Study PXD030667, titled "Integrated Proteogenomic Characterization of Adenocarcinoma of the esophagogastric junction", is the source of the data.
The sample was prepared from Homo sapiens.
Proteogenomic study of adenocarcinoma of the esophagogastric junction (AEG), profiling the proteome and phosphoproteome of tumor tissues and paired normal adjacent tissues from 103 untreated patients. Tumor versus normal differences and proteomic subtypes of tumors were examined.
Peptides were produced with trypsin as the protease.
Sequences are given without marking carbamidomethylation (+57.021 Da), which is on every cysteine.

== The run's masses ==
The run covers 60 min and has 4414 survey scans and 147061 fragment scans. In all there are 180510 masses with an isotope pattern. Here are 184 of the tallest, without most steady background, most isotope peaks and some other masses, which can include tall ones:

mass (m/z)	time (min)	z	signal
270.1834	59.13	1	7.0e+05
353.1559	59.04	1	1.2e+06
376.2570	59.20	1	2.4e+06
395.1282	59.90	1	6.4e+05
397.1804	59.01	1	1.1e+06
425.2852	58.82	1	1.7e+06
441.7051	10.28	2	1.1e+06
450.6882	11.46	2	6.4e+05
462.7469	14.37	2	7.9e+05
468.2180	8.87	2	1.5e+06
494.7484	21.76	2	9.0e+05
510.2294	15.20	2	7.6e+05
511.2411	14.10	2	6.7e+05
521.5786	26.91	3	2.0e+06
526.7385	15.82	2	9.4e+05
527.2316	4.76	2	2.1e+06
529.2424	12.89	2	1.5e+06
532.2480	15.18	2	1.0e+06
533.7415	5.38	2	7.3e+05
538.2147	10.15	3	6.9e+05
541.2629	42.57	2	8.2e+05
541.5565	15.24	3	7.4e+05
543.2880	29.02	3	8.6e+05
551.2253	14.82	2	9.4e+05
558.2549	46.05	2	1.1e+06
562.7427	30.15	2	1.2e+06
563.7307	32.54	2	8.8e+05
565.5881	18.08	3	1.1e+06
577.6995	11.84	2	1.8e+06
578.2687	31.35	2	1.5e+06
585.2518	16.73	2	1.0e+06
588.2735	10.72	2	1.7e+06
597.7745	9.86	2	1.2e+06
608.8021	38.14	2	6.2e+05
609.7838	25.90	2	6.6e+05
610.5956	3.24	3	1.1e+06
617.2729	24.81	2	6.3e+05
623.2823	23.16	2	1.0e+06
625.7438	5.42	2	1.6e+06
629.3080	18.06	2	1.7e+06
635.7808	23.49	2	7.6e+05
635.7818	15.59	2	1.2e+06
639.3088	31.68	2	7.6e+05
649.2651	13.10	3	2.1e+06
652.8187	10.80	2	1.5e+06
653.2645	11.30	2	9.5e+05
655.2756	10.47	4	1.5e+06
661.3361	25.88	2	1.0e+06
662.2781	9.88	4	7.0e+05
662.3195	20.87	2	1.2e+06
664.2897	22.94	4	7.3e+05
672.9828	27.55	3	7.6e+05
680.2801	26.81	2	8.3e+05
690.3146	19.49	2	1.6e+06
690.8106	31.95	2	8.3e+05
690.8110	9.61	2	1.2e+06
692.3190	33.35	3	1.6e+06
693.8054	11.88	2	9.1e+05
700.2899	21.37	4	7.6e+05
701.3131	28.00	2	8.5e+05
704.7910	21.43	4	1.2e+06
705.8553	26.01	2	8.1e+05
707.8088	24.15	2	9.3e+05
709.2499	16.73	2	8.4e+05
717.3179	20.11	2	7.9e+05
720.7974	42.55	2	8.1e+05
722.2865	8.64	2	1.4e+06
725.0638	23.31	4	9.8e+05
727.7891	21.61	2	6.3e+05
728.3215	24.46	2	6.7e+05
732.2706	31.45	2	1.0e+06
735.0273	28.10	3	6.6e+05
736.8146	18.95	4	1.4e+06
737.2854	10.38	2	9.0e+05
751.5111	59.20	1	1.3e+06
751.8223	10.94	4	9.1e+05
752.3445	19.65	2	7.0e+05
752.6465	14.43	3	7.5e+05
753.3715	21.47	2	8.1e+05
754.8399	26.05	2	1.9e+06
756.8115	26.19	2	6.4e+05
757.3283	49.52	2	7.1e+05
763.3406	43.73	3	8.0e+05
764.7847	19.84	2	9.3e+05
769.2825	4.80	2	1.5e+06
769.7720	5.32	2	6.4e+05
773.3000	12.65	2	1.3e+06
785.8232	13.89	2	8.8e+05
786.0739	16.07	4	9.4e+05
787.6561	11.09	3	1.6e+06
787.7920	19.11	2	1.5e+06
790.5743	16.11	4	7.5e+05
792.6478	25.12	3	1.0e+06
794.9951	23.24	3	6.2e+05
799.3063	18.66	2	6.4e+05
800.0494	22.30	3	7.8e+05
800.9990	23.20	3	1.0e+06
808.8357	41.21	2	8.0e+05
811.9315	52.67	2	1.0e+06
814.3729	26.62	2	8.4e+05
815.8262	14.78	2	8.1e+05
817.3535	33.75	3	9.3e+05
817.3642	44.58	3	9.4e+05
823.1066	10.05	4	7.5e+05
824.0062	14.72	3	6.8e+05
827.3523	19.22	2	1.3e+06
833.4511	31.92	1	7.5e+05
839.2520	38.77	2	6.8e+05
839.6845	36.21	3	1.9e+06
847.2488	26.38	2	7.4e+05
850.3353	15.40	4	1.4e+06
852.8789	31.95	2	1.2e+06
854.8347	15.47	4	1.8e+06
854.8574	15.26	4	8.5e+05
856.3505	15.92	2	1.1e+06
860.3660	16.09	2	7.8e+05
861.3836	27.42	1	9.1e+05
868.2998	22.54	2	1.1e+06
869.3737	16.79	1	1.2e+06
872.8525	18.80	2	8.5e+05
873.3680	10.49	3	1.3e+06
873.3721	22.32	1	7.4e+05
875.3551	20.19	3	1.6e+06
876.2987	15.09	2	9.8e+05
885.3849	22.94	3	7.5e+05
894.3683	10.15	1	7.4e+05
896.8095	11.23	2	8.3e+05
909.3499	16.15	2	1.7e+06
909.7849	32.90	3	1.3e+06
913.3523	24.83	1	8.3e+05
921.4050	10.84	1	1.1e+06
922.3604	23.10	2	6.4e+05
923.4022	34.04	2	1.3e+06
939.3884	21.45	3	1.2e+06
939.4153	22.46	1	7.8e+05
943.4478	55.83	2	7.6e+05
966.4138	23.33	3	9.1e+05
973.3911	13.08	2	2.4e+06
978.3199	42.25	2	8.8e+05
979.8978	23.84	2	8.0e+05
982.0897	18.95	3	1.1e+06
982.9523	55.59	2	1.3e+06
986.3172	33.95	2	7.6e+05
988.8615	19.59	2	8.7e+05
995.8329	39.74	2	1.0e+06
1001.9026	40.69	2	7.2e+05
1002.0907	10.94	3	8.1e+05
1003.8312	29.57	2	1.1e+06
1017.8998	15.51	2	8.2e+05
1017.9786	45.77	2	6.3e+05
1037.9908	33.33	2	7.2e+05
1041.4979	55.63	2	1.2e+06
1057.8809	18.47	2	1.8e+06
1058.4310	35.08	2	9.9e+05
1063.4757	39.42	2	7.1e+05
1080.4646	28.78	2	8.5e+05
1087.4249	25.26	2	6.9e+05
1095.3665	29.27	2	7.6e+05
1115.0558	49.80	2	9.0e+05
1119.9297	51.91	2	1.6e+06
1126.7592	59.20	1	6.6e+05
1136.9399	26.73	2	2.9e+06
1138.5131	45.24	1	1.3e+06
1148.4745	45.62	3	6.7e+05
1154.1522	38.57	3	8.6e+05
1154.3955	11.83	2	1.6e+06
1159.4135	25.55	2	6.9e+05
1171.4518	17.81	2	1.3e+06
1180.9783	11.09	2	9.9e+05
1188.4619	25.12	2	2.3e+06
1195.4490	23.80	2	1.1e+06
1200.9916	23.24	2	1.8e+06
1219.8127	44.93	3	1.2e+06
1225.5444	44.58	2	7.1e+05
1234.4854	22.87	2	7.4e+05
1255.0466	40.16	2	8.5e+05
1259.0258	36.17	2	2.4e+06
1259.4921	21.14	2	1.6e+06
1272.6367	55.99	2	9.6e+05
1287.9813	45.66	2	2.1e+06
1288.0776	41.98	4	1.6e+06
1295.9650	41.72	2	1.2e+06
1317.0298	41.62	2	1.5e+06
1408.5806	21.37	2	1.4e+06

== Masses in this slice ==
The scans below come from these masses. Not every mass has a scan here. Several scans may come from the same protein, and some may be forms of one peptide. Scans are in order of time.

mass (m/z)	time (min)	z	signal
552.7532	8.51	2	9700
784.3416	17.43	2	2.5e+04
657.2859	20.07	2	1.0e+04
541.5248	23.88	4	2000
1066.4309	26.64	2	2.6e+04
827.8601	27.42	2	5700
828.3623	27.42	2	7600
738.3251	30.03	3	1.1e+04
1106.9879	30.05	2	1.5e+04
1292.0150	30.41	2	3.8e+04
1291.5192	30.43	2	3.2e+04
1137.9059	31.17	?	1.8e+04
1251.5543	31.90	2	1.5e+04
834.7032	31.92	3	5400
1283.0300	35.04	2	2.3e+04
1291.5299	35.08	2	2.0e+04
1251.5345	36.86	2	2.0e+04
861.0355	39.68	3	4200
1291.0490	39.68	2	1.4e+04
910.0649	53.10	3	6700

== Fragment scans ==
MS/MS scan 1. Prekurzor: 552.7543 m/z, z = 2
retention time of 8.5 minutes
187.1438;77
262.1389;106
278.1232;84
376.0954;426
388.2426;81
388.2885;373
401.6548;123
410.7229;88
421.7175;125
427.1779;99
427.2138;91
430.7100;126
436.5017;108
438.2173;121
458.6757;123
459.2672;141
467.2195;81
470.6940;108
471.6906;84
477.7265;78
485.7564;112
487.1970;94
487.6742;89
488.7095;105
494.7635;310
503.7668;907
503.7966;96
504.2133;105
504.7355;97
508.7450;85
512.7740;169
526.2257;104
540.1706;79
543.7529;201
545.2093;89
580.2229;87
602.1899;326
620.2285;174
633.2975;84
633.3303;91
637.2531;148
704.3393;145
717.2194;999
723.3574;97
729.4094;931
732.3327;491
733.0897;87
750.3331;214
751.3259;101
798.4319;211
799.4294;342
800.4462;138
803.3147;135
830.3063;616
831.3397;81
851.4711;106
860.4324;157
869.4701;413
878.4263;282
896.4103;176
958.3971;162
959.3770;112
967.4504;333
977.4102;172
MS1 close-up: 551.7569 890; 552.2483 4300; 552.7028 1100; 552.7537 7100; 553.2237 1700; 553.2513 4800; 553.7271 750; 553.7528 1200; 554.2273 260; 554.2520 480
Ranking:
#1 HAS[Phospho]PEDIKK [0.99]
From: DnaJ homolog subfamily B member 6 (DNAJB6, O75190)
Ion assignments: [(278.1232, "b3-H3PO4"), (376.0954, "b3"), (388.2885, "y3"), (430.7100, "b8-H3PO4++"), (470.6940, "b8-H2O++"), (503.7668, "precursor-H3PO4++"), (504.2133, "b5-H3PO4"), (543.7529, "precursor-H2O++"), (602.1899, "b5"), (717.2194, "b6"), (729.4094, "y6"), (732.3327, "b7-H3PO4"), (798.4319, "y7-H3PO4"), (830.3063, "b7"), (860.4324, "b8-H3PO4"), (869.4701, "y8-H3PO4"), (896.4103, "y7"), (958.3971, "b8"), (967.4504, "y8")]

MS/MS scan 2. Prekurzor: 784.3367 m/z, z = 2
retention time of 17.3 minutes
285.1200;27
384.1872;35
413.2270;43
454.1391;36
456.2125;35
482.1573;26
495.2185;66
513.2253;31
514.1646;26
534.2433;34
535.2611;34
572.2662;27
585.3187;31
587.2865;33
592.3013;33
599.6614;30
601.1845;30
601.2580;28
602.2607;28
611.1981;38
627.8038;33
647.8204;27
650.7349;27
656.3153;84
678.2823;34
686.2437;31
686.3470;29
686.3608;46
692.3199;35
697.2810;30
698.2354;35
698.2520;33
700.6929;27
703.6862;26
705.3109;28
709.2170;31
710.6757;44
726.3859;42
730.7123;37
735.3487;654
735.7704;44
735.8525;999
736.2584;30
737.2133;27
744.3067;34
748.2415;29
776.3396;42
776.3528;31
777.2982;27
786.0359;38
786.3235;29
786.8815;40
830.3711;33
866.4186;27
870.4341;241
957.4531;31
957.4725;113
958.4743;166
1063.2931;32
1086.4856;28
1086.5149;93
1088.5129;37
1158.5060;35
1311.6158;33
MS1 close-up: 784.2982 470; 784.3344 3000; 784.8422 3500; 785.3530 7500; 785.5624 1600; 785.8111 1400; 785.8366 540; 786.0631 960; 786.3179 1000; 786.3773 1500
Ranking:
#1 SAGS[Phospho]VESPSVSSTHR [0.99]
From: Insulin-like growth factor-binding protein 3 (IGFBP3, P17936)
Ion assignments: [(285.1200, "b4-H3PO4"), (384.1872, "b5-H3PO4"), (413.2270, "y3"), (482.1573, "b5"), (513.2253, "b6-H3PO4"), (587.2865, "y5"), (611.1981, "b6"), (627.8038, "y12-H3PO4++"), (656.3153, "y13-H3PO4++"), (686.3608, "y6"), (697.2810, "b14++"), (698.2354, "b7"), (705.3109, "y13++"), (735.3487, "precursor-H3PO4++"), (735.8525, "precursor-H3PO4++ isotope"), (870.4341, "y8"), (957.4725, "y9"), (1086.5149, "y10"), (1158.5060, "b13-H3PO4"), (1311.6158, "y13-H3PO4")]

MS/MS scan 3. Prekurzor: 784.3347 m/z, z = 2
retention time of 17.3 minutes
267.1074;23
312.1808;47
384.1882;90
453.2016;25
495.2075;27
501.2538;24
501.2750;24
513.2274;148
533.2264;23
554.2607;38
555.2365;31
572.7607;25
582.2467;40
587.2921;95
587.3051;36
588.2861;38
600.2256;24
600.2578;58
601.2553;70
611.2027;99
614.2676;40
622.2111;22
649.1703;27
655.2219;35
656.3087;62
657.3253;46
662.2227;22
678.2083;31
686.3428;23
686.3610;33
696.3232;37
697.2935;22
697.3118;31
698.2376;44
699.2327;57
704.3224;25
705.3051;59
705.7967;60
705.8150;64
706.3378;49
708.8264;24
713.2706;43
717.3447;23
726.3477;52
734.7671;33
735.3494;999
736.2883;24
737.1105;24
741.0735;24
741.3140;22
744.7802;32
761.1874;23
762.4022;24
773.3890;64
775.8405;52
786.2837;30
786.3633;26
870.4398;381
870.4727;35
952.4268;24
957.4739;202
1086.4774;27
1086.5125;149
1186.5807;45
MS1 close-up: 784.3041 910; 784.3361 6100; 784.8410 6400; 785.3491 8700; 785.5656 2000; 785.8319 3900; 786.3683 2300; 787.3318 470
Same precursor as scan 2 and at about the same time. Recurring here: that scan's b7, b14++, y5, y6, y8, y9, y10 and y13++.
Ranking:
#1 SAGS[Phospho]VESPSVSSTHR [0.95]
From: Insulin-like growth factor-binding protein 3 (IGFBP3, P17936)
Ion assignments: [(312.1808, "y2"), (384.1882, "b5-H3PO4"), (513.2274, "b6-H3PO4"), (587.2921, "y5"), (600.2578, "b7-H3PO4"), (611.2027, "b6"), (656.3087, "y13-H3PO4++"), (686.3610, "y6"), (697.2935, "b14++"), (697.3118, "b8-H3PO4"), (698.2376, "b7"), (705.3051, "y13++"), (735.3494, "precursor-H3PO4++"), (773.3890, "y7"), (775.8405, "precursor-NH3++"), (870.4398, "y8"), (957.4739, "y9"), (1086.5125, "y10")]

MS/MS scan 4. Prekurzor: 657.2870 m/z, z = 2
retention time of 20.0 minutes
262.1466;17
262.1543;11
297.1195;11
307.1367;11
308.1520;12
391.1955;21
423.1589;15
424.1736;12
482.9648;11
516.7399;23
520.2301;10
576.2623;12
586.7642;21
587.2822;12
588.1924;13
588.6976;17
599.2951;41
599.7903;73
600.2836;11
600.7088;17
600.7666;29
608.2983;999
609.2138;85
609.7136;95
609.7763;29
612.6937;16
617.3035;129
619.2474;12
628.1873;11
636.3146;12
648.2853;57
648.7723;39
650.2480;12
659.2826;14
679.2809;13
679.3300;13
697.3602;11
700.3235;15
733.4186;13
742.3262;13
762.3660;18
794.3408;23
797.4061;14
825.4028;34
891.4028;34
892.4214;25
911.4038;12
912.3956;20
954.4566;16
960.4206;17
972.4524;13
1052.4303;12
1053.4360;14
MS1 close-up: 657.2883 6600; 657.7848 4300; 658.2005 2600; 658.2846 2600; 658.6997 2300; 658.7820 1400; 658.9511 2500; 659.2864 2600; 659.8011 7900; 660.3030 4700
Ranking:
#1 RVS[Phospho]ELEEESR [0.99]
From: BICD family-like cargo adapter 2 (BICDL2, A1A5D9)
Ion assignments: [(262.1543, "y2"), (391.1955, "y3"), (520.2301, "y4"), (608.2983, "precursor-H3PO4++"), (648.2853, "precursor-H2O++"), (648.7723, "precursor-NH3++"), (762.3660, "y6"), (794.3408, "b6"), (825.4028, "b7-H3PO4"), (891.4028, "y7"), (954.4566, "b8-H3PO4"), (960.4206, "y8-H3PO4"), (1052.4303, "b8"), (1053.4360, "b8 isotope")]

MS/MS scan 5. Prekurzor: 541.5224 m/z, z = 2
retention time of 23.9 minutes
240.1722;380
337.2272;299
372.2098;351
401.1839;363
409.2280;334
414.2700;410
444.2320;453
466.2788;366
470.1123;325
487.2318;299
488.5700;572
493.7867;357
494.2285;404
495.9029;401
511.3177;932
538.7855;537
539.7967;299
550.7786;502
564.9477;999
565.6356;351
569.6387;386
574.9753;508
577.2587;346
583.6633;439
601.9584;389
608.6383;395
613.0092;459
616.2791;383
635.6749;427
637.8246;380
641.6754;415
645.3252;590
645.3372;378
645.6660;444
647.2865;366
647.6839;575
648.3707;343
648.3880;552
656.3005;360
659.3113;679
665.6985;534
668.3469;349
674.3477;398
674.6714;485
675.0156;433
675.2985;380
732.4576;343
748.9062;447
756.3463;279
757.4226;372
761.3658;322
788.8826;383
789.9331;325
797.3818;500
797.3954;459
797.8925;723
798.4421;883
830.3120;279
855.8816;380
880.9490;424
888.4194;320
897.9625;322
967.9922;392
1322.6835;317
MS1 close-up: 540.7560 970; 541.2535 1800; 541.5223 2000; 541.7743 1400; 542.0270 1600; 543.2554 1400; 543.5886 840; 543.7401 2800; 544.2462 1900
Ranking: no peptide assigned

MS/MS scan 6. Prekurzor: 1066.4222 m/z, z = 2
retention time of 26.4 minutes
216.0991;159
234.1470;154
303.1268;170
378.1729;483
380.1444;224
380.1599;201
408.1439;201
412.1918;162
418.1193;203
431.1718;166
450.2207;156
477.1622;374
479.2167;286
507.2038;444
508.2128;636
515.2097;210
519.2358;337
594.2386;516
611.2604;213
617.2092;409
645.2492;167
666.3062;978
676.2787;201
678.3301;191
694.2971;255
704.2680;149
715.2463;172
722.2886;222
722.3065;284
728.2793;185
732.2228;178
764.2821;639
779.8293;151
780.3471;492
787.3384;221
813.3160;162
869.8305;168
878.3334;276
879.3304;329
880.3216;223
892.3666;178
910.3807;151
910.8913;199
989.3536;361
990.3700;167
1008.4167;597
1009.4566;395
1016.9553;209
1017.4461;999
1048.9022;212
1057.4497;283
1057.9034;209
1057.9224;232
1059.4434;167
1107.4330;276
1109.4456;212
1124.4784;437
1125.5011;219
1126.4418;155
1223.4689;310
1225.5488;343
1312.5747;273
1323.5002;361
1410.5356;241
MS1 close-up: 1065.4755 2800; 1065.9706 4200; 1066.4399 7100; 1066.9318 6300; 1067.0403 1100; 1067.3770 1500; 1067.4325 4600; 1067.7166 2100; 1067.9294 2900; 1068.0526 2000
Ranking:
#1 VDYESQSTDTQNFS[Phospho]SESK [0.50]
#2 VDYESQSTDTQNFSSES[Phospho]K [0.25]
#3 VDYESQSTDTQNFSS[Phospho]ESK [0.20]
The peaks do not settle the modification site.
From: Insulin-like growth factor-binding protein 3 (IGFBP3, P17936)
Ion assignments under the best match: [(216.0991, "internal SQ"), (234.1470, "y2"), (303.1268, "internal SQS"), (378.1729, "b3"), (380.1444, "internal YES"), (450.2207, "y4"), (507.2038, "b4"), (519.2358, "y5-H3PO4"), (594.2386, "b5"), (617.2092, "y5"), (666.3062, "y6-H3PO4"), (694.2971, "a6"), (722.3065, "b6"), (764.2821, "y6"), (780.3471, "y7-H3PO4"), (813.3160, "y14++"), (878.3334, "y7"), (892.3666, "b8-H2O"), (910.3807, "b8"), (989.3536, "y8-NH3"), (1009.4566, "y9-H3PO4"), (1017.4461, "precursor-H3PO4++"), (1057.9034, "precursor-NH3++"), (1107.4330, "y9"), (1109.4456, "b10-NH3"), (1124.4784, "y10-H3PO4"), (1126.4418, "b10"), (1225.5488, "y11-H3PO4"), (1312.5747, "y12-H3PO4"), (1323.5002, "y11"), (1410.5356, "y12")]

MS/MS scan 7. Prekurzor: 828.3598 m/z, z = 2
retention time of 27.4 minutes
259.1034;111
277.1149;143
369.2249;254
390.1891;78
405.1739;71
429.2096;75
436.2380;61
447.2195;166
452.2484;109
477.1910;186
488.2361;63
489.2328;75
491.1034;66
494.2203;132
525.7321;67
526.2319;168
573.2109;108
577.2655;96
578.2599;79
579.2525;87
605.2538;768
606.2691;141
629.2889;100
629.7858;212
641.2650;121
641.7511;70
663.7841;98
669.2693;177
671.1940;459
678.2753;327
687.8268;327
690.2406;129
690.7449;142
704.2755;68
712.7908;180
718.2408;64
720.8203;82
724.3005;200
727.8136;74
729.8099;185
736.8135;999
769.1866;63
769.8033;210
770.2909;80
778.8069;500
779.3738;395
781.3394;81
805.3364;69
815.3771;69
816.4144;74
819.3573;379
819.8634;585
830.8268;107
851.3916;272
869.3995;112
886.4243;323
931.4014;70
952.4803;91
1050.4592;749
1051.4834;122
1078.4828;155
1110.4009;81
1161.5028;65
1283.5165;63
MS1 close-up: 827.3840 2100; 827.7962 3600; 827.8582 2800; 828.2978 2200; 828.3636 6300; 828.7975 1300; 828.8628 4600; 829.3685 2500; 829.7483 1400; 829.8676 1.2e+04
Ranking:
#1 EAFEQPQTSST[Phospho]PPR as its M+1 isotope [0.30]
#2 EAFEQPQTS[Phospho]STPPR as its M+1 isotope [0.10]
#3 EAFEQPQTSS[Phospho]TPPR as its M+1 isotope [0.10]
The peaks do not settle the modification site.
From: Dual specificity mitogen-activated protein kinase kinase 6 (MAP2K6, P52564), if the peptide is right
Ion assignments under the best match: [(369.2249, "y3"), (405.1739, "internal FEQ"), (477.1910, "b4"), (525.7321, "y9++"), (526.2319, "y9++ isotope"), (605.2538, "b5"), (724.3005, "y6"), (727.8136, "y12++"), (931.4014, "b8"), (952.4803, "y9-H3PO4"), (1050.4592, "y9"), (1161.5028, "y10-NH3")]

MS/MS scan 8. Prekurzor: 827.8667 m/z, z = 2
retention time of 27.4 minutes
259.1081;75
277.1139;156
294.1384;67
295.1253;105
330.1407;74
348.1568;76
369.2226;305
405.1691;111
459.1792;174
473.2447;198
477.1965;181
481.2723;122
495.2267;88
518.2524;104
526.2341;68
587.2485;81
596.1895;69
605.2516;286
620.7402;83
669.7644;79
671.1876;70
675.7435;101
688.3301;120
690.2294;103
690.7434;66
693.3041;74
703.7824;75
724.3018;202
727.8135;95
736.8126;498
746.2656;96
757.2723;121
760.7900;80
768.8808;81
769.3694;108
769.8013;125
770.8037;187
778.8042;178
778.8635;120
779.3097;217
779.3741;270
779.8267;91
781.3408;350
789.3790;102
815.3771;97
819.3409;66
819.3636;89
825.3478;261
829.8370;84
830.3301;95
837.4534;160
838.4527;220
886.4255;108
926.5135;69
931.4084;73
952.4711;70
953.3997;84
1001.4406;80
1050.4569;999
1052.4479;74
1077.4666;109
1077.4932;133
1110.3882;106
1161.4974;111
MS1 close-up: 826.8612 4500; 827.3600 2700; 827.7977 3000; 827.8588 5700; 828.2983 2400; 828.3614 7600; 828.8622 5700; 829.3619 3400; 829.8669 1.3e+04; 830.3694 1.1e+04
Ranking:
#1 EAFEQPQTSST[Phospho]PPR [0.60]
#2 EAFEQPQTSS[Phospho]TPPR [0.25]
#3 EAFEQPQTS[Phospho]STPPR [0.10]
The peaks do not settle the modification site.
From: Dual specificity mitogen-activated protein kinase kinase 6 (MAP2K6, P52564)
Ion assignments under the best match: [(330.1407, "b3-H2O"), (348.1568, "b3"), (369.2226, "y3"), (459.1792, "b4-H2O"), (477.1965, "b4"), (587.2485, "b5-H2O"), (605.2516, "b5"), (724.3018, "y6"), (727.8135, "y12++"), (778.8635, "precursor-H3PO4++"), (819.3409, "precursor-NH3++"), (825.3478, "y7"), (931.4084, "b8"), (952.4711, "y9-H3PO4"), (953.3997, "y8"), (1050.4569, "y9"), (1161.4974, "y10-NH3")]

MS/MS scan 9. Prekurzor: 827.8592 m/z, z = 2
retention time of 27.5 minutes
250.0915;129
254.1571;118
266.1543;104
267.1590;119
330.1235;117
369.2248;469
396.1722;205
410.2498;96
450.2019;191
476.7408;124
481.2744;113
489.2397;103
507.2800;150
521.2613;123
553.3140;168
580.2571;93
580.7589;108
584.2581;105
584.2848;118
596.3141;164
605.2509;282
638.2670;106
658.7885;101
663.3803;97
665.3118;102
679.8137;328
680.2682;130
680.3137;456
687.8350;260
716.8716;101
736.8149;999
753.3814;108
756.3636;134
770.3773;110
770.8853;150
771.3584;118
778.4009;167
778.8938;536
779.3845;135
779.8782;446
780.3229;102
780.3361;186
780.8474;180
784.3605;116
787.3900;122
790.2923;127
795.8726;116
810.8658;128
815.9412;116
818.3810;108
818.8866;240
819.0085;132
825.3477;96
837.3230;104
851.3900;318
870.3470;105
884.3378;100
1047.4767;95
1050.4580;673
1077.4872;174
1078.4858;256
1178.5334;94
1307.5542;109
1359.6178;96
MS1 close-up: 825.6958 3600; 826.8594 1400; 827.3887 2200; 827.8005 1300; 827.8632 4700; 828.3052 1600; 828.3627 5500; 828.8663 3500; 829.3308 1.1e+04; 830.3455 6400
Ranking:
#1 EAFEQPQTSST[Phospho]PPR [0.35]
#2 EAFEQPQTSS[Phospho]TPPR [0.30]
#3 EAFEQPQTS[Phospho]STPPR [0.20]
#4 EAFEQPQT[Phospho]SSTPPR [0.05]
The peaks do not settle the modification site.
From: Dual specificity mitogen-activated protein kinase kinase 6 (MAP2K6, P52564)
Ion assignments under the best match: [(369.2248, "y3"), (476.7408, "y9-H3PO4++"), (580.7589, "y10-H2O++"), (605.2509, "b5"), (825.3477, "y7"), (1050.4580, "y9"), (1178.5334, "y10"), (1307.5542, "y11")]

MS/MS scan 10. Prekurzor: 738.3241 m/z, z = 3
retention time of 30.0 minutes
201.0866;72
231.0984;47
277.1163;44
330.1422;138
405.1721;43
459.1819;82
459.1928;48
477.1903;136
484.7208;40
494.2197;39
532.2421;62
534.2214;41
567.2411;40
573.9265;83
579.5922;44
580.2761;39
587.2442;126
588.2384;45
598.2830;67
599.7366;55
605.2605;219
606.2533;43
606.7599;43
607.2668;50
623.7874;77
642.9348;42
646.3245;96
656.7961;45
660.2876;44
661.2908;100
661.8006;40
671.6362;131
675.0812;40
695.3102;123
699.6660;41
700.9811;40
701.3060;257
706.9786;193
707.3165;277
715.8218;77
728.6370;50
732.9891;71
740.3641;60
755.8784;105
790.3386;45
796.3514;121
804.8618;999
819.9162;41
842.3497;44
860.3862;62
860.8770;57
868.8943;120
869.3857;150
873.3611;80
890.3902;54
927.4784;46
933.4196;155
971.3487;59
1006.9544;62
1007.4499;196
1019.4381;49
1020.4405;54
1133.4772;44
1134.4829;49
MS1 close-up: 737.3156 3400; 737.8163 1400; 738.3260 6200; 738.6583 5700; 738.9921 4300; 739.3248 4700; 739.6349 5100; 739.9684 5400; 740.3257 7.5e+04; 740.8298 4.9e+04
Ranking:
#1 EAFEQPQTSSTPPRDLDS[Phospho]K [0.50]
#2 EAFEQPQTSST[Phospho]PPRDLDSK [0.25]
#3 EAFEQPQTSS[Phospho]TPPRDLDSK [0.10]
#4 EAFEQPQTS[Phospho]STPPRDLDSK [0.05]
The peaks do not settle the modification site.
From: Dual specificity mitogen-activated protein kinase kinase 6 (MAP2K6, P52564)
Ion assignments under the best match: [(201.0866, "b2"), (277.1163, "internal FE"), (330.1422, "b3-H2O"), (459.1928, "b4-H2O"), (477.1903, "b4"), (587.2442, "b5-H2O"), (588.2384, "b5-NH3"), (598.2830, "y10++"), (605.2605, "b5"), (671.6362, "y17+++"), (695.3102, "y18+++"), (755.8784, "y14-H3PO4++"), (796.3514, "y14-NH3++"), (804.8618, "y14++"), (819.9162, "y15-H3PO4++"), (860.3862, "y15-NH3++"), (868.8943, "y15++"), (933.4196, "y16++"), (1006.9544, "y17++"), (1007.4499, "y8")]

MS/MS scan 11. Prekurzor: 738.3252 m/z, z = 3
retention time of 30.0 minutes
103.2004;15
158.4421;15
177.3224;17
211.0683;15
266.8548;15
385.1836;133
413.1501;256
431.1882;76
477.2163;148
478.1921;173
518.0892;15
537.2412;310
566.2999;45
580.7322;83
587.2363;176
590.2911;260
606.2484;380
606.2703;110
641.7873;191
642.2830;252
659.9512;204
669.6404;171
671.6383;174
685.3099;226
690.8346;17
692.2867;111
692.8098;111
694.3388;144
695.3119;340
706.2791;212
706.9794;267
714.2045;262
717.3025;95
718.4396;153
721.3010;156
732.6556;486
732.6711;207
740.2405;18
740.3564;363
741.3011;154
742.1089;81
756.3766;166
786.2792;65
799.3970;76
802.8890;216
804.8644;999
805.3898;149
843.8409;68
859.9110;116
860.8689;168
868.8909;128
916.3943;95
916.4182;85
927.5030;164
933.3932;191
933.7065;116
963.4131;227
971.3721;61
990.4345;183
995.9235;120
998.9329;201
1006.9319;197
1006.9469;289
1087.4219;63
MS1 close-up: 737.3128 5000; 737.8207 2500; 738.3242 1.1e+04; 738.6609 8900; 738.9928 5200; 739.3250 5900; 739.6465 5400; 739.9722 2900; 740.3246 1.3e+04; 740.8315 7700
Ranking:
#1 EAFEQPQTSST[Phospho]PPRDLDSK [0.40]
#2 EAFEQPQTSS[Phospho]TPPRDLDSK [0.25]
#3 EAFEQPQTS[Phospho]STPPRDLDSK [0.20]
#4 EAFEQPQTSSTPPRDLDS[Phospho]K [0.05]
The peaks do not settle the modification site.
From: Dual specificity mitogen-activated protein kinase kinase 6 (MAP2K6, P52564)
Ion assignments under the best match: [(587.2363, "b5-H2O"), (641.7873, "y11++"), (642.2830, "y11++ isotope"), (671.6383, "y17+++"), (695.3119, "y18+++"), (732.6556, "precursor-NH3+++"), (804.8644, "y14++"), (868.8909, "y15++"), (927.5030, "y8"), (990.4345, "b17++"), (1006.9469, "y17++")]

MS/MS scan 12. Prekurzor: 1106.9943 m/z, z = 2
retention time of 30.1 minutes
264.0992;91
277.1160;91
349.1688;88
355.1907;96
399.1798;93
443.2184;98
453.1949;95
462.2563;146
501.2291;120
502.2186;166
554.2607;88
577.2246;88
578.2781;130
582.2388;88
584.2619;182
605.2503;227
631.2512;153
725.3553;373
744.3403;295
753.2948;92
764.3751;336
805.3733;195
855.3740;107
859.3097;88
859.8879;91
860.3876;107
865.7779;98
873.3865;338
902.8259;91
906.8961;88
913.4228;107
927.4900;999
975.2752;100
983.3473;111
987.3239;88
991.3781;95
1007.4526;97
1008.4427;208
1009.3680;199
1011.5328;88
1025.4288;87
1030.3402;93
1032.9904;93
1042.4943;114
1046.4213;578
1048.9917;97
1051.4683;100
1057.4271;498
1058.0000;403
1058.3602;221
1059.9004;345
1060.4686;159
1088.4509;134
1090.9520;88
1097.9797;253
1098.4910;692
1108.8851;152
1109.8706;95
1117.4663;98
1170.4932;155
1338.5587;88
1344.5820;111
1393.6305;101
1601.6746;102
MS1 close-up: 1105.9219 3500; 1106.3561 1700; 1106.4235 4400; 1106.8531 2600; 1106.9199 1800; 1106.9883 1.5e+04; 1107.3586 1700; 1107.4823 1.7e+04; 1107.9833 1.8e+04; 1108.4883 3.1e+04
Ranking:
#1 EAFEQPQTSST[Phospho]PPRDLDSK [0.35]
#2 EAFEQPQTS[Phospho]STPPRDLDSK [0.10]
#3 EAFEQPQTSS[Phospho]TPPRDLDSK [0.10]
The peaks do not settle the modification site.
From: Dual specificity mitogen-activated protein kinase kinase 6 (MAP2K6, P52564), if the peptide is right
Ion assignments under the best match: [(349.1688, "y3"), (462.2563, "y4"), (501.2291, "internal PQTSS"), (605.2503, "b5"), (859.8879, "y15-H2O++"), (860.3876, "y15-NH3++"), (913.4228, "b8-H2O"), (927.4900, "y8"), (1025.4288, "b18-NH3++"), (1058.0000, "precursor-H3PO4++"), (1088.4509, "b10-NH3"), (1097.9797, "precursor-H2O++"), (1098.4910, "precursor-NH3++")]

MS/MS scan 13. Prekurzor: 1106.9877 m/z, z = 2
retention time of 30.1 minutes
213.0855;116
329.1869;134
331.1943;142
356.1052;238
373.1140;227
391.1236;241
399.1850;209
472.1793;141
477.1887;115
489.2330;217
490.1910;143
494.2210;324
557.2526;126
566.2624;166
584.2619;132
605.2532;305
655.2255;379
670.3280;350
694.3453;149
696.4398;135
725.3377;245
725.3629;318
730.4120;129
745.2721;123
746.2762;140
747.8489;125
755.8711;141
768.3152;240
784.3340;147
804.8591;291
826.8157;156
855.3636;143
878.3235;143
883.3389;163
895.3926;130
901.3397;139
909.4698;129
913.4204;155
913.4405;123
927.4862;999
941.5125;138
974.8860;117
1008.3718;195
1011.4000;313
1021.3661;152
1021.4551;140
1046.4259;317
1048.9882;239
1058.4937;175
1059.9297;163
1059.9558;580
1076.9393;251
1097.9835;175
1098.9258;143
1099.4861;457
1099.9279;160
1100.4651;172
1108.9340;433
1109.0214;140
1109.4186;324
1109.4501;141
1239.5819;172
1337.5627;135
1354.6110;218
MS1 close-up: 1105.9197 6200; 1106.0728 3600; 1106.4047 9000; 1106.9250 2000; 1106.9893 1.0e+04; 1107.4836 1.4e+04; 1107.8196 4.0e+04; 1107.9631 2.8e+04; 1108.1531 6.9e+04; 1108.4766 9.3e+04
Ranking:
#1 EAFEQPQTSST[Phospho]PPRDLDSK [0.35]
#2 EAFEQPQTSS[Phospho]TPPRDLDSK [0.10]
#3 EAFEQPQTS[Phospho]STPPRDLDSK [0.10]
The peaks do not settle the modification site.
From: Dual specificity mitogen-activated protein kinase kinase 6 (MAP2K6, P52564), if the peptide is right
Ion assignments under the best match: [(477.1887, "b4"), (605.2532, "b5"), (755.8711, "y14-H3PO4++"), (804.8591, "y14++"), (909.4698, "y8-H2O"), (913.4204, "b8-H2O"), (927.4862, "y8"), (1097.9835, "precursor-H2O++")]

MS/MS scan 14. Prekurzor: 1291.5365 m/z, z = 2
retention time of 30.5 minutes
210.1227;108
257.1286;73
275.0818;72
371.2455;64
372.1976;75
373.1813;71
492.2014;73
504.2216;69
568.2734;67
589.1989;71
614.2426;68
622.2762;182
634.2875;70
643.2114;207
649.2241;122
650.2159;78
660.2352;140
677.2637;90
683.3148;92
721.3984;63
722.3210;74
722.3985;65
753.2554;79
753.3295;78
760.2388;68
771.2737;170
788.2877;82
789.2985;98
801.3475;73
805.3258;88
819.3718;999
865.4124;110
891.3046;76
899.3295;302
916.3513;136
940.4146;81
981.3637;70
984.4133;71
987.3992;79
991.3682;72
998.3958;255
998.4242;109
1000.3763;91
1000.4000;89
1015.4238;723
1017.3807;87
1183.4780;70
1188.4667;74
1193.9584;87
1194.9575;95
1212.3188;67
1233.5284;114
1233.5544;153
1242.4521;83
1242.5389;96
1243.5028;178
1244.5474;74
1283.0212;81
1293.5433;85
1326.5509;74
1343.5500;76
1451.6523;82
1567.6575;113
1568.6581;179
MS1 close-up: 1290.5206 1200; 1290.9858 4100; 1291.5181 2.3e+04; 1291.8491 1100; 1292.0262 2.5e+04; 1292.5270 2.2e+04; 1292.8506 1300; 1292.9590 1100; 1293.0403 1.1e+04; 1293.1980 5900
Ranking:
#1 QENCGAQQVPAGPGTST[Phospho]PPSS[Phospho]PVR [0.65]
#2 QENCGAQQVPAGPGTST[Phospho]PPS[Phospho]SPVR [0.10]
#3 QENCGAQQVPAGPGT[Phospho]STPPSS[Phospho]PVR [0.10]
#4 QENCGAQQVPAGPGTS[Phospho]TPPSS[Phospho]PVR [0.05]
The peaks do not settle the modification site.
From: tRNA-dihydrouridine(47) synthase [NAD(P)(+)]-like (DUS3L, Q96G46)
Ion assignments under the best match: [(275.0818, "internal NC"), (371.2455, "y3"), (589.1989, "b5"), (643.2114, "b6-NH3"), (660.2352, "b6"), (721.3984, "y7-H3PO4"), (722.3210, "y6"), (771.2737, "b7-NH3"), (788.2877, "b7"), (819.3718, "y7"), (899.3295, "b8-NH3"), (916.3513, "b8"), (998.3958, "b9-NH3"), (1000.4000, "y8"), (1015.4238, "b9"), (1188.4667, "y10"), (1242.5389, "precursor-H3PO4++"), (1244.5474, "y12-H3PO4"), (1283.0212, "precursor-NH3++"), (1567.6575, "y15"), (1568.6581, "y15 isotope")]

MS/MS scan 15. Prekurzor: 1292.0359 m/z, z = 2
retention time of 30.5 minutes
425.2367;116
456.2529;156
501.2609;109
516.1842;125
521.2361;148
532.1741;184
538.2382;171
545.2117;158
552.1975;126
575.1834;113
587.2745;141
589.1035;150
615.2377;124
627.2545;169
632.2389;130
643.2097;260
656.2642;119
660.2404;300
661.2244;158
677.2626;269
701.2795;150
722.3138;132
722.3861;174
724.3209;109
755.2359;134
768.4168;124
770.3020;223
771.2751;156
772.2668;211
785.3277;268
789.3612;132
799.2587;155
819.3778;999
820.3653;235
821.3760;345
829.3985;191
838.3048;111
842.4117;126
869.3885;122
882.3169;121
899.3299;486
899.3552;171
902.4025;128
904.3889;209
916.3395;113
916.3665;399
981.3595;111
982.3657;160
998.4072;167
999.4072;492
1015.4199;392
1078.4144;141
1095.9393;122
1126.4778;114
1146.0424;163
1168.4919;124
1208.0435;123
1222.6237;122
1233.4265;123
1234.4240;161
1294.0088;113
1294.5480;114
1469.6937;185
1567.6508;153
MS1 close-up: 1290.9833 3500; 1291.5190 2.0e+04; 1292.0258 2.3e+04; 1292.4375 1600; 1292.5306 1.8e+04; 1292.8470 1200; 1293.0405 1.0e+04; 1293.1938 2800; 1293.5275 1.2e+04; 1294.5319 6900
Ranking:
#1 QENCGAQQVPAGPGTST[Phospho]PPSS[Phospho]PVR as its M+1 isotope [0.55]
#2 QENCGAQQVPAGPGTS[Phospho]TPPSS[Phospho]PVR as its M+1 isotope [0.15]
#3 QENCGAQQVPAGPGT[Phospho]STPPSS[Phospho]PVR as its M+1 isotope [0.10]
The peaks do not settle the modification site.
From: tRNA-dihydrouridine(47) synthase [NAD(P)(+)]-like (DUS3L, Q96G46), if the peptide is right
Ion assignments under the best match: [(532.1741, "b4"), (538.2382, "y4"), (643.2097, "b6-NH3"), (660.2404, "b6"), (722.3138, "y6"), (770.3020, "b7-H2O"), (771.2751, "b7-NH3"), (819.3778, "y7"), (899.3299, "b8-NH3"), (902.4025, "y8-H3PO4"), (916.3665, "b8"), (982.3657, "y8-H2O"), (998.4072, "b9-NH3"), (999.4072, "b9-NH3 isotope"), (1015.4199, "b9"), (1469.6937, "y15-H3PO4"), (1567.6508, "y15")]

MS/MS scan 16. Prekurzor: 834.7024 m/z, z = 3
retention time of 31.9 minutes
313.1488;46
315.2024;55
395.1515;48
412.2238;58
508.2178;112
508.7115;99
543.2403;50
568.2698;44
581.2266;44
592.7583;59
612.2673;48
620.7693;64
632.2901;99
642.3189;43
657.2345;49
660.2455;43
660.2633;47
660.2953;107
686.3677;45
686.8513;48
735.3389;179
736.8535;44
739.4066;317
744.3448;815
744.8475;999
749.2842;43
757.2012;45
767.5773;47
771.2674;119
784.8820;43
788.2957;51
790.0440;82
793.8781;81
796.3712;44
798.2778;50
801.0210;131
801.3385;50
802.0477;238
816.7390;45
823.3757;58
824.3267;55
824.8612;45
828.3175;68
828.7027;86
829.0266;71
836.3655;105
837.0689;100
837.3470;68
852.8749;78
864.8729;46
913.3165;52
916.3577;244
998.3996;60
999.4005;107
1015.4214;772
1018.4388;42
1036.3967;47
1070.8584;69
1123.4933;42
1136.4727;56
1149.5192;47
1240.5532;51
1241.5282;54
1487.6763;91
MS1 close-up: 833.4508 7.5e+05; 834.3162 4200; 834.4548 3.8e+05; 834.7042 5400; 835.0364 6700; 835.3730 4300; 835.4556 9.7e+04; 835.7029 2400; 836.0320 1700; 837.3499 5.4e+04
Ranking:
#1 QENCGAQQVPAGPGTST[Phospho]PPSSPVR [0.55]
#2 QENCGAQQVPAGPGTS[Phospho]TPPSSPVR [0.25]
#3 QENCGAQQVPAGPGT[Phospho]STPPSSPVR [0.05]
The peaks do not settle the modification site.
From: tRNA-dihydrouridine(47) synthase [NAD(P)(+)]-like (DUS3L, Q96G46)
Ion assignments under the best match: [(313.1488, "internal GPGT"), (660.2455, "b6"), (660.2953, "y13++"), (735.3389, "y15-H2O++"), (739.4066, "y7"), (744.3448, "y15++"), (744.8475, "y15++ isotope"), (771.2674, "b7-NH3"), (784.8820, "y16-H2O++"), (788.2957, "b7"), (793.8781, "y16++"), (802.0477, "precursor-H3PO4+++"), (828.7027, "precursor-H2O+++"), (829.0266, "precursor-NH3+++"), (916.3577, "b8"), (998.3996, "b9-NH3"), (1015.4214, "b9"), (1487.6763, "y15")]

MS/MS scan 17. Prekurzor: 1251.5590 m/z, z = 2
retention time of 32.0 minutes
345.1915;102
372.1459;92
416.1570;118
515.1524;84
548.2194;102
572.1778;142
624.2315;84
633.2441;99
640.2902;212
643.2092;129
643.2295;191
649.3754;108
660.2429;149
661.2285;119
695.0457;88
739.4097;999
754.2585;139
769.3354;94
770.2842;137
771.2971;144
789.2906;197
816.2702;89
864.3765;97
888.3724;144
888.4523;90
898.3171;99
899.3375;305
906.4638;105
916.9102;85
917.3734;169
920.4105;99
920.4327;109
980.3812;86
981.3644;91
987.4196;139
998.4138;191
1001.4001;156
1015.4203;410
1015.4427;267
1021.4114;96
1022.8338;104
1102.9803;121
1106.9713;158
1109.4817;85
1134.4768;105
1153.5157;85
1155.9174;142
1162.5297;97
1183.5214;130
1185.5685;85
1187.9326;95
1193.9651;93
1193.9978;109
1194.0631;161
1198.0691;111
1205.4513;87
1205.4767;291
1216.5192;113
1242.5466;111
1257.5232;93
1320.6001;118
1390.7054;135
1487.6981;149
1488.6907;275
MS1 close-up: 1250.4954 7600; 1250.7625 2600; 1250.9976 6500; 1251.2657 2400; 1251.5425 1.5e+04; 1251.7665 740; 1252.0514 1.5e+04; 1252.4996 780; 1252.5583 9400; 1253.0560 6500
Ranking:
#1 QENCGAQQVPAGPGTST[Phospho]PPSSPVR [0.80]
#2 QENCGAQQVPAGPGTS[Phospho]TPPSSPVR [0.05]
The peaks do not settle the modification site.
From: tRNA-dihydrouridine(47) synthase [NAD(P)(+)]-like (DUS3L, Q96G46)
Ion assignments under the best match: [(372.1459, "b3"), (515.1524, "b4-NH3"), (572.1778, "b5-NH3"), (643.2092, "b6-NH3"), (660.2429, "b6"), (739.4097, "y7"), (770.2842, "b7-H2O"), (899.3375, "b8-NH3"), (920.4327, "y8"), (998.4138, "b9-NH3"), (1015.4203, "b9"), (1183.5214, "b11"), (1242.5466, "precursor-H2O++"), (1487.6981, "y15")]

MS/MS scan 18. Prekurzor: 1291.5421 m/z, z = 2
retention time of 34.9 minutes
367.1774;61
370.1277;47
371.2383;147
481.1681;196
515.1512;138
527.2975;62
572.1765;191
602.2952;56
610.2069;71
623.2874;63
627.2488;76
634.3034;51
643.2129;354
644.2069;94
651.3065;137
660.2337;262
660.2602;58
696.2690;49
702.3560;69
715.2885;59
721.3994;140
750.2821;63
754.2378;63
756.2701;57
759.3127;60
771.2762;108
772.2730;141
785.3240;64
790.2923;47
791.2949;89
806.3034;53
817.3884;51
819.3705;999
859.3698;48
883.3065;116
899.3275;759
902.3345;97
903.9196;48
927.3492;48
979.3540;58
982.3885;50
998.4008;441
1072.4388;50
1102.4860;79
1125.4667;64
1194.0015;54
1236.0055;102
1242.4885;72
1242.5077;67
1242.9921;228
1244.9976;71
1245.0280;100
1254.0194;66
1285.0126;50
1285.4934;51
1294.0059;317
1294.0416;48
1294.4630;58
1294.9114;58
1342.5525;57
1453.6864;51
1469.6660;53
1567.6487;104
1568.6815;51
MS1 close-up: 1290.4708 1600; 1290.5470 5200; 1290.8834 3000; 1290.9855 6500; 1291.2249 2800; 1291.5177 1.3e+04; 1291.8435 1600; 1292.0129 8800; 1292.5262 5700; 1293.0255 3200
Ranking:
#1 QENCGAQQVPAGPGTST[Phospho]PPSS[Phospho]PVR [0.40]
#2 QENCGAQQVPAGPGTS[Phospho]TPPSS[Phospho]PVR [0.20]
#3 QENCGAQQVPAGPGT[Phospho]STPPSS[Phospho]PVR [0.15]
#4 QENCGAQQVPAGPGTST[Phospho]PPS[Phospho]SPVR [0.05]
The peaks do not settle the modification site.
From: tRNA-dihydrouridine(47) synthase [NAD(P)(+)]-like (DUS3L, Q96G46)
Ion assignments under the best match: [(371.2383, "y3"), (515.1512, "b4-NH3"), (527.2975, "y5-H3PO4"), (572.1765, "b5-NH3"), (643.2129, "b6-NH3"), (660.2337, "b6"), (721.3994, "y7-H3PO4"), (771.2762, "b7-NH3"), (819.3705, "y7"), (899.3275, "b8-NH3"), (998.4008, "b9-NH3"), (1342.5525, "y12"), (1469.6660, "y15-H3PO4"), (1567.6487, "y15")]

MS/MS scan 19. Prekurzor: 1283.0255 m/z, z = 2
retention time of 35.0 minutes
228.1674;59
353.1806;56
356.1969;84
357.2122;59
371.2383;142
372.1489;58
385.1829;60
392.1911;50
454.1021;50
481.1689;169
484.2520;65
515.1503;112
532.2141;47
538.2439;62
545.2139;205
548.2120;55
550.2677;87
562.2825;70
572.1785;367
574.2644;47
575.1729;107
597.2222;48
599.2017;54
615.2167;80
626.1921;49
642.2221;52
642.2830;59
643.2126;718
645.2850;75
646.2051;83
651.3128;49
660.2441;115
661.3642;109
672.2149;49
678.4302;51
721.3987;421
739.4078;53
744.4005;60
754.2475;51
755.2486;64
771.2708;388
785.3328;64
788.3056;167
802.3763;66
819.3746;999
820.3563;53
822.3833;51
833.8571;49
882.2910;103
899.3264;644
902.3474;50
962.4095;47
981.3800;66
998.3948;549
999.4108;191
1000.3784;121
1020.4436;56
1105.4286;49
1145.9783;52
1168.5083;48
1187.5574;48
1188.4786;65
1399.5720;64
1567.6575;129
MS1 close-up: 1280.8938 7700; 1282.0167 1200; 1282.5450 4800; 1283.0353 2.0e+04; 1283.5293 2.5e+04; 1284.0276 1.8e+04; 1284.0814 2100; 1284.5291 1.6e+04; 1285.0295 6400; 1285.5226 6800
Ranking:
#1 [Gln->pyro-Glu]-QENCGAQQVPAGPGTST[Phospho]PPSS[Phospho]PVR [0.80]
#2 [Gln->pyro-Glu]-QENCGAQQVPAGPGT[Phospho]STPPSS[Phospho]PVR [0.10]
#3 [Gln->pyro-Glu]-QENCGAQQVPAGPGTS[Phospho]TPPSS[Phospho]PVR [0.05]
#4 [Gln->pyro-Glu]-QENCGAQQVPAGPGTST[Phospho]PPS[Phospho]SPVR [0.05]
The peaks do not settle the modification site.
From: tRNA-dihydrouridine(47) synthase [NAD(P)(+)]-like (DUS3L, Q96G46)
Ion assignments under the best match: [(371.2383, "y3"), (385.1829, "internal GAQQ"), (515.1503, "b4"), (538.2439, "y4"), (548.2120, "internal PSS[Phospho]PV"), (572.1785, "b5"), (615.2167, "a6"), (626.1921, "b6-NH3"), (643.2126, "b6"), (721.3987, "y7-H3PO4"), (754.2475, "b7-NH3"), (771.2708, "b7"), (819.3746, "y7"), (833.8571, "y16++"), (882.2910, "b8-NH3"), (899.3264, "b8"), (981.3800, "b9-NH3"), (998.3948, "b9"), (1000.3784, "y8"), (1188.4786, "y10"), (1399.5720, "y13"), (1567.6575, "y15")]

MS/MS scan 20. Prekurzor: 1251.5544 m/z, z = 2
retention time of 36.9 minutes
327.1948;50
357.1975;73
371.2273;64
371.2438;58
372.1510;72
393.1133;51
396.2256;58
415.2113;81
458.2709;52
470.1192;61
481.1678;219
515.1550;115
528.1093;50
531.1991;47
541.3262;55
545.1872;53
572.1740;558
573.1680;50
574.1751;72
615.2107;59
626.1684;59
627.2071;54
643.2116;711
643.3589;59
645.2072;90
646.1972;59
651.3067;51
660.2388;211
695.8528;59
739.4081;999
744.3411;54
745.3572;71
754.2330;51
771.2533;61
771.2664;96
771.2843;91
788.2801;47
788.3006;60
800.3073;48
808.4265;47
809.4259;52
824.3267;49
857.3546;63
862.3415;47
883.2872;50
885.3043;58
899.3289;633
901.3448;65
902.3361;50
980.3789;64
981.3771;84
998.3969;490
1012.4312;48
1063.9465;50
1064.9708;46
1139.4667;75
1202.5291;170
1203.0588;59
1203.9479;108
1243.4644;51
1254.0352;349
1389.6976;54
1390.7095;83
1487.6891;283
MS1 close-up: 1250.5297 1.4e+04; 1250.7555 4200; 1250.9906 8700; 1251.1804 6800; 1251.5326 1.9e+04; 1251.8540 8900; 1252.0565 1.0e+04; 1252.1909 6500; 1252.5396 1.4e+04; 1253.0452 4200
Ranking:
#1 QENCGAQQVPAGPGTST[Phospho]PPSSPVR [0.55]
#2 QENCGAQQVPAGPGTS[Phospho]TPPSSPVR [0.25]
#3 QENCGAQQVPAGPGT[Phospho]STPPSSPVR [0.10]
The peaks do not settle the modification site.
From: tRNA-dihydrouridine(47) synthase [NAD(P)(+)]-like (DUS3L, Q96G46)
Ion assignments under the best match: [(371.2438, "y3"), (372.1510, "b3"), (396.2256, "internal QVPA"), (458.2709, "y4"), (515.1550, "b4-NH3"), (572.1740, "b5-NH3"), (643.2116, "b6-NH3"), (660.2388, "b6"), (739.4081, "y7"), (744.3411, "y15++"), (771.2664, "b7-NH3"), (788.3006, "b7"), (899.3289, "b8-NH3"), (998.3969, "b9-NH3"), (1389.6976, "y15-H3PO4"), (1390.7095, "y15-H3PO4 isotope"), (1487.6891, "y15")]

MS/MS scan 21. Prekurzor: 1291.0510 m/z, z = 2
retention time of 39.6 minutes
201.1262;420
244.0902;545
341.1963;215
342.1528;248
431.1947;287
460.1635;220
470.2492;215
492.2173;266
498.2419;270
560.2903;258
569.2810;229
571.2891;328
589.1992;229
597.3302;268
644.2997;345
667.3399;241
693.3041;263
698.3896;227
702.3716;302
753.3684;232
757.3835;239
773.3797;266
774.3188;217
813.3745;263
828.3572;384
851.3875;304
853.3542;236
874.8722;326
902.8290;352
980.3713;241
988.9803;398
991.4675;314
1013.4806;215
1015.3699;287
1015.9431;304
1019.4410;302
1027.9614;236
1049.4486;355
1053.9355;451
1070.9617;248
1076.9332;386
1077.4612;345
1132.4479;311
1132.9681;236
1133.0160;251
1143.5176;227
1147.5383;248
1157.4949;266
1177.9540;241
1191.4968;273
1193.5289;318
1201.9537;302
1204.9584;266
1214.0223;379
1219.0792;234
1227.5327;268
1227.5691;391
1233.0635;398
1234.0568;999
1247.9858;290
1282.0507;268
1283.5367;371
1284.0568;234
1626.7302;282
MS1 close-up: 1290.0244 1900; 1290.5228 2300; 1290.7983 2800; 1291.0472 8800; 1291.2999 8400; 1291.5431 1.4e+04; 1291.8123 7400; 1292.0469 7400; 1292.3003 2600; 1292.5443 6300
Ranking:
#1 SLVESVSSS[Phospho]PNKESNEEEQVWH [0.25]
#2 SLVESVSS[Phospho]SPNKESNEEEQVWH [0.15]
#3 S[Phospho]LVESVSSSPNKESNEEEQVWH [0.05]
The peaks do not settle the modification site.
From: Inorganic pyrophosphatase 2, mitochondrial (PPA2, Q9H2U2), if the peptide is right
Ion assignments under the best match: [(201.1262, "b2"), (342.1528, "y2"), (569.2810, "y4"), (597.3302, "b6-H2O"), (702.3716, "b7"), (813.3745, "y13++"), (1027.9614, "y18-H3PO4++"), (1070.9617, "b19++"), (1076.9332, "y18++"), (1132.4479, "y19-H2O++"), (1132.9681, "y19-NH3++"), (1157.4949, "y9"), (1282.0507, "precursor-H2O++")]

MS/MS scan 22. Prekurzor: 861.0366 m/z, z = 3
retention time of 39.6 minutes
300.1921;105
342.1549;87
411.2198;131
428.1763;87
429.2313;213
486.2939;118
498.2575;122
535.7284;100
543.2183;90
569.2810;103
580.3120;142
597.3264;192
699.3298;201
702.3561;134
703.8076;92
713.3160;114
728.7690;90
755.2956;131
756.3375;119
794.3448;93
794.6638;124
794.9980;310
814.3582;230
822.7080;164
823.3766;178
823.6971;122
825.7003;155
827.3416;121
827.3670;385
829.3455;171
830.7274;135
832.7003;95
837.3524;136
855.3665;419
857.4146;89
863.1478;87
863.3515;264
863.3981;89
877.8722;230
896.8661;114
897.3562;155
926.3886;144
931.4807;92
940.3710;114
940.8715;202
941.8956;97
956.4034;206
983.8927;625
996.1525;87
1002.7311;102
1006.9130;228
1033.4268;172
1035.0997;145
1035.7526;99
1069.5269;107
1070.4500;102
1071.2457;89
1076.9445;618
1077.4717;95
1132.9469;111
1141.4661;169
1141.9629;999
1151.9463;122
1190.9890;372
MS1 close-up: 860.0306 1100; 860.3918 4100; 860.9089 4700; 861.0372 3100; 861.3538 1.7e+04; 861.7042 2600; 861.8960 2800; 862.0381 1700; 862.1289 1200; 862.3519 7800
Ranking:
#1 SLVESVSSS[Phospho]PNKESNEEEQVWH [0.75]
#2 SLVESVSSSPNKES[Phospho]NEEEQVWH [0.20]
The peaks do not settle the modification site.
From: Inorganic pyrophosphatase 2, mitochondrial (PPA2, Q9H2U2)
Ion assignments under the best match: [(300.1921, "b3"), (342.1549, "y2"), (411.2198, "b4-H2O"), (429.2313, "b4"), (498.2575, "b5-H2O"), (535.7284, "y8++"), (569.2810, "y4"), (597.3264, "b6-H2O"), (702.3561, "b7"), (703.8076, "b13-H2O++"), (756.3375, "b14++"), (827.3670, "y6"), (855.3665, "precursor-NH3+++"), (877.8722, "b16++"), (896.8661, "y14++"), (940.3710, "y15++"), (940.8715, "y15++ isotope"), (956.4034, "b9"), (983.8927, "y16++"), (1006.9130, "b18++"), (1033.4268, "y17++"), (1069.5269, "b11-H3PO4"), (1070.4500, "y8"), (1076.9445, "y18++"), (1132.9469, "y19-NH3++"), (1141.4661, "y19++"), (1190.9890, "y20++")]

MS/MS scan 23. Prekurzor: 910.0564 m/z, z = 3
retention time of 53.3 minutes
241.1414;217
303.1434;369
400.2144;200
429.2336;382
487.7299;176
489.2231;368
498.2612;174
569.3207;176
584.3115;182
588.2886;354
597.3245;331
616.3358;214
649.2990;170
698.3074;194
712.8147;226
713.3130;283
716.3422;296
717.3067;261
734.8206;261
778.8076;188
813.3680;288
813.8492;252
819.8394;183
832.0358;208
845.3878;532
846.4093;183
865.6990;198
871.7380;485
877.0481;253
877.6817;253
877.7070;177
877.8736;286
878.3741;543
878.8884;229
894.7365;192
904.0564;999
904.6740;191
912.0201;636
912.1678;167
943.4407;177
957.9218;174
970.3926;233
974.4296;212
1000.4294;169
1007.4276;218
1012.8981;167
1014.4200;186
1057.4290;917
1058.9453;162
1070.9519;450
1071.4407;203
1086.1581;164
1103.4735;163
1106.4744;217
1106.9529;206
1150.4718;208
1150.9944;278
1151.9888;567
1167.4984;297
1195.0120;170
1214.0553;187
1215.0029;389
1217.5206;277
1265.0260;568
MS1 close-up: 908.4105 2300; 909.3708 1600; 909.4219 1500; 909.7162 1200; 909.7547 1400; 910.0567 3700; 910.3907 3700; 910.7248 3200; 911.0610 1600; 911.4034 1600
Ranking:
#1 SLVESVSSS[Phospho]PNKESNEEEQVWHF [0.80]
#2 SLVESVSSSPNKES[Phospho]NEEEQVWHF [0.15]
The peaks do not settle the modification site.
From: Inorganic pyrophosphatase 2, mitochondrial (PPA2, Q9H2U2)
Ion assignments under the best match: [(303.1434, "y2"), (429.2336, "b4"), (487.7299, "y7++"), (489.2231, "y3"), (498.2612, "b5-H2O"), (588.2886, "y4"), (597.3245, "b6-H2O"), (712.8147, "b13++"), (713.3130, "b13++ isotope"), (716.3422, "y5"), (717.3067, "y11++"), (813.3680, "b15++"), (845.3878, "y6"), (877.8736, "b16++"), (878.3741, "y14-NH3++"), (904.0564, "precursor-H2O+++"), (957.9218, "b18-H3PO4++"), (970.3926, "y15++"), (974.4296, "y7"), (1057.4290, "y17++"), (1070.9519, "b19++"), (1103.4735, "y8"), (1106.9529, "y18++"), (1150.4718, "y19++"), (1167.4984, "b11"), (1215.0029, "y20++"), (1217.5206, "y9")]

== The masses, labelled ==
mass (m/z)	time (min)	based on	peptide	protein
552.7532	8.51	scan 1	HAS[Phospho]PEDIKK	DNAJB6
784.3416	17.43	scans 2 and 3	SAGS[Phospho]VESPSVSSTHR	IGFBP3
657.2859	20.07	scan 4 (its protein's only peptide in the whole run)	RVS[Phospho]ELEEESR	BICDL2 (rests on one peptide)
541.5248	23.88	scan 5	unknown	-
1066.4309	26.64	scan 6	VDYESQSTDTQNFS[Phospho]SESK (site uncertain)	IGFBP3
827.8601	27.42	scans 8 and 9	EAFEQPQTSST[Phospho]PPR (site uncertain)	MAP2K6
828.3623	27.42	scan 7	EAFEQPQTSST[Phospho]PPR as its M+1 isotope (only a guess)	MAP2K6, if the peptide is right
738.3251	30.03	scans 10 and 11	EAFEQPQTSSTPPRDLDS[Phospho]K (site uncertain)	MAP2K6
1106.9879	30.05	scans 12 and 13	EAFEQPQTSST[Phospho]PPRDLDSK (only a guess)	MAP2K6, if the peptide is right
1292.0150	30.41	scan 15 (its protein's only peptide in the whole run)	QENCGAQQVPAGPGTST[Phospho]PPSS[Phospho]PVR as its M+1 isotope (uncertain)	DUS3L, if the peptide is right (rests on one peptide)
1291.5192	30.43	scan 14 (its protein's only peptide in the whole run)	QENCGAQQVPAGPGTST[Phospho]PPSS[Phospho]PVR (site uncertain)	DUS3L (rests on one peptide)
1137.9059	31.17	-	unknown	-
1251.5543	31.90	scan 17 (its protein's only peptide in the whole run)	QENCGAQQVPAGPGTST[Phospho]PPSSPVR (site uncertain)	DUS3L (rests on one peptide)
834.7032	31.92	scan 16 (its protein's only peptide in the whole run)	QENCGAQQVPAGPGTST[Phospho]PPSSPVR (site uncertain)	DUS3L (rests on one peptide)
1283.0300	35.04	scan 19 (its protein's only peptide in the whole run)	[Gln->pyro-Glu]-QENCGAQQVPAGPGTST[Phospho]PPSS[Phospho]PVR (site uncertain)	DUS3L (rests on one peptide)
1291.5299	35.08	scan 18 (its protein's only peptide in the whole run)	QENCGAQQVPAGPGTST[Phospho]PPSS[Phospho]PVR (site uncertain)	DUS3L (rests on one peptide)
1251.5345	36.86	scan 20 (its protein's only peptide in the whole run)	QENCGAQQVPAGPGTST[Phospho]PPSSPVR (site uncertain)	DUS3L (rests on one peptide)
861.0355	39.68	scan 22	SLVESVSSS[Phospho]PNKESNEEEQVWH (site uncertain)	PPA2
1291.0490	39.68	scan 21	SLVESVSSS[Phospho]PNKESNEEEQVWH (only a guess)	PPA2, if the peptide is right
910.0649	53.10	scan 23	SLVESVSSS[Phospho]PNKESNEEEQVWHF (site uncertain)	PPA2

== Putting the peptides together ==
- Scans 2, 3 and 6: 2 peptides of Insulin-like growth factor-binding protein 3 (IGFBP3, P17936). These scans cover residues 145-159 and 188-205 of its 291 residues.
- Scans 8, 9, 10 and 11: 2 peptides of Dual specificity mitogen-activated protein kinase kinase 6 (MAP2K6, P52564). These scans cover residues 18-36 of its 334 residues. Scans 7, 12 and 13 may belong here too.
- Scans 22 and 23: 2 peptides of Inorganic pyrophosphatase 2, mitochondrial (PPA2, Q9H2U2). These scans cover residues 309-331 of its 334 residues. Scan 21 may belong here too.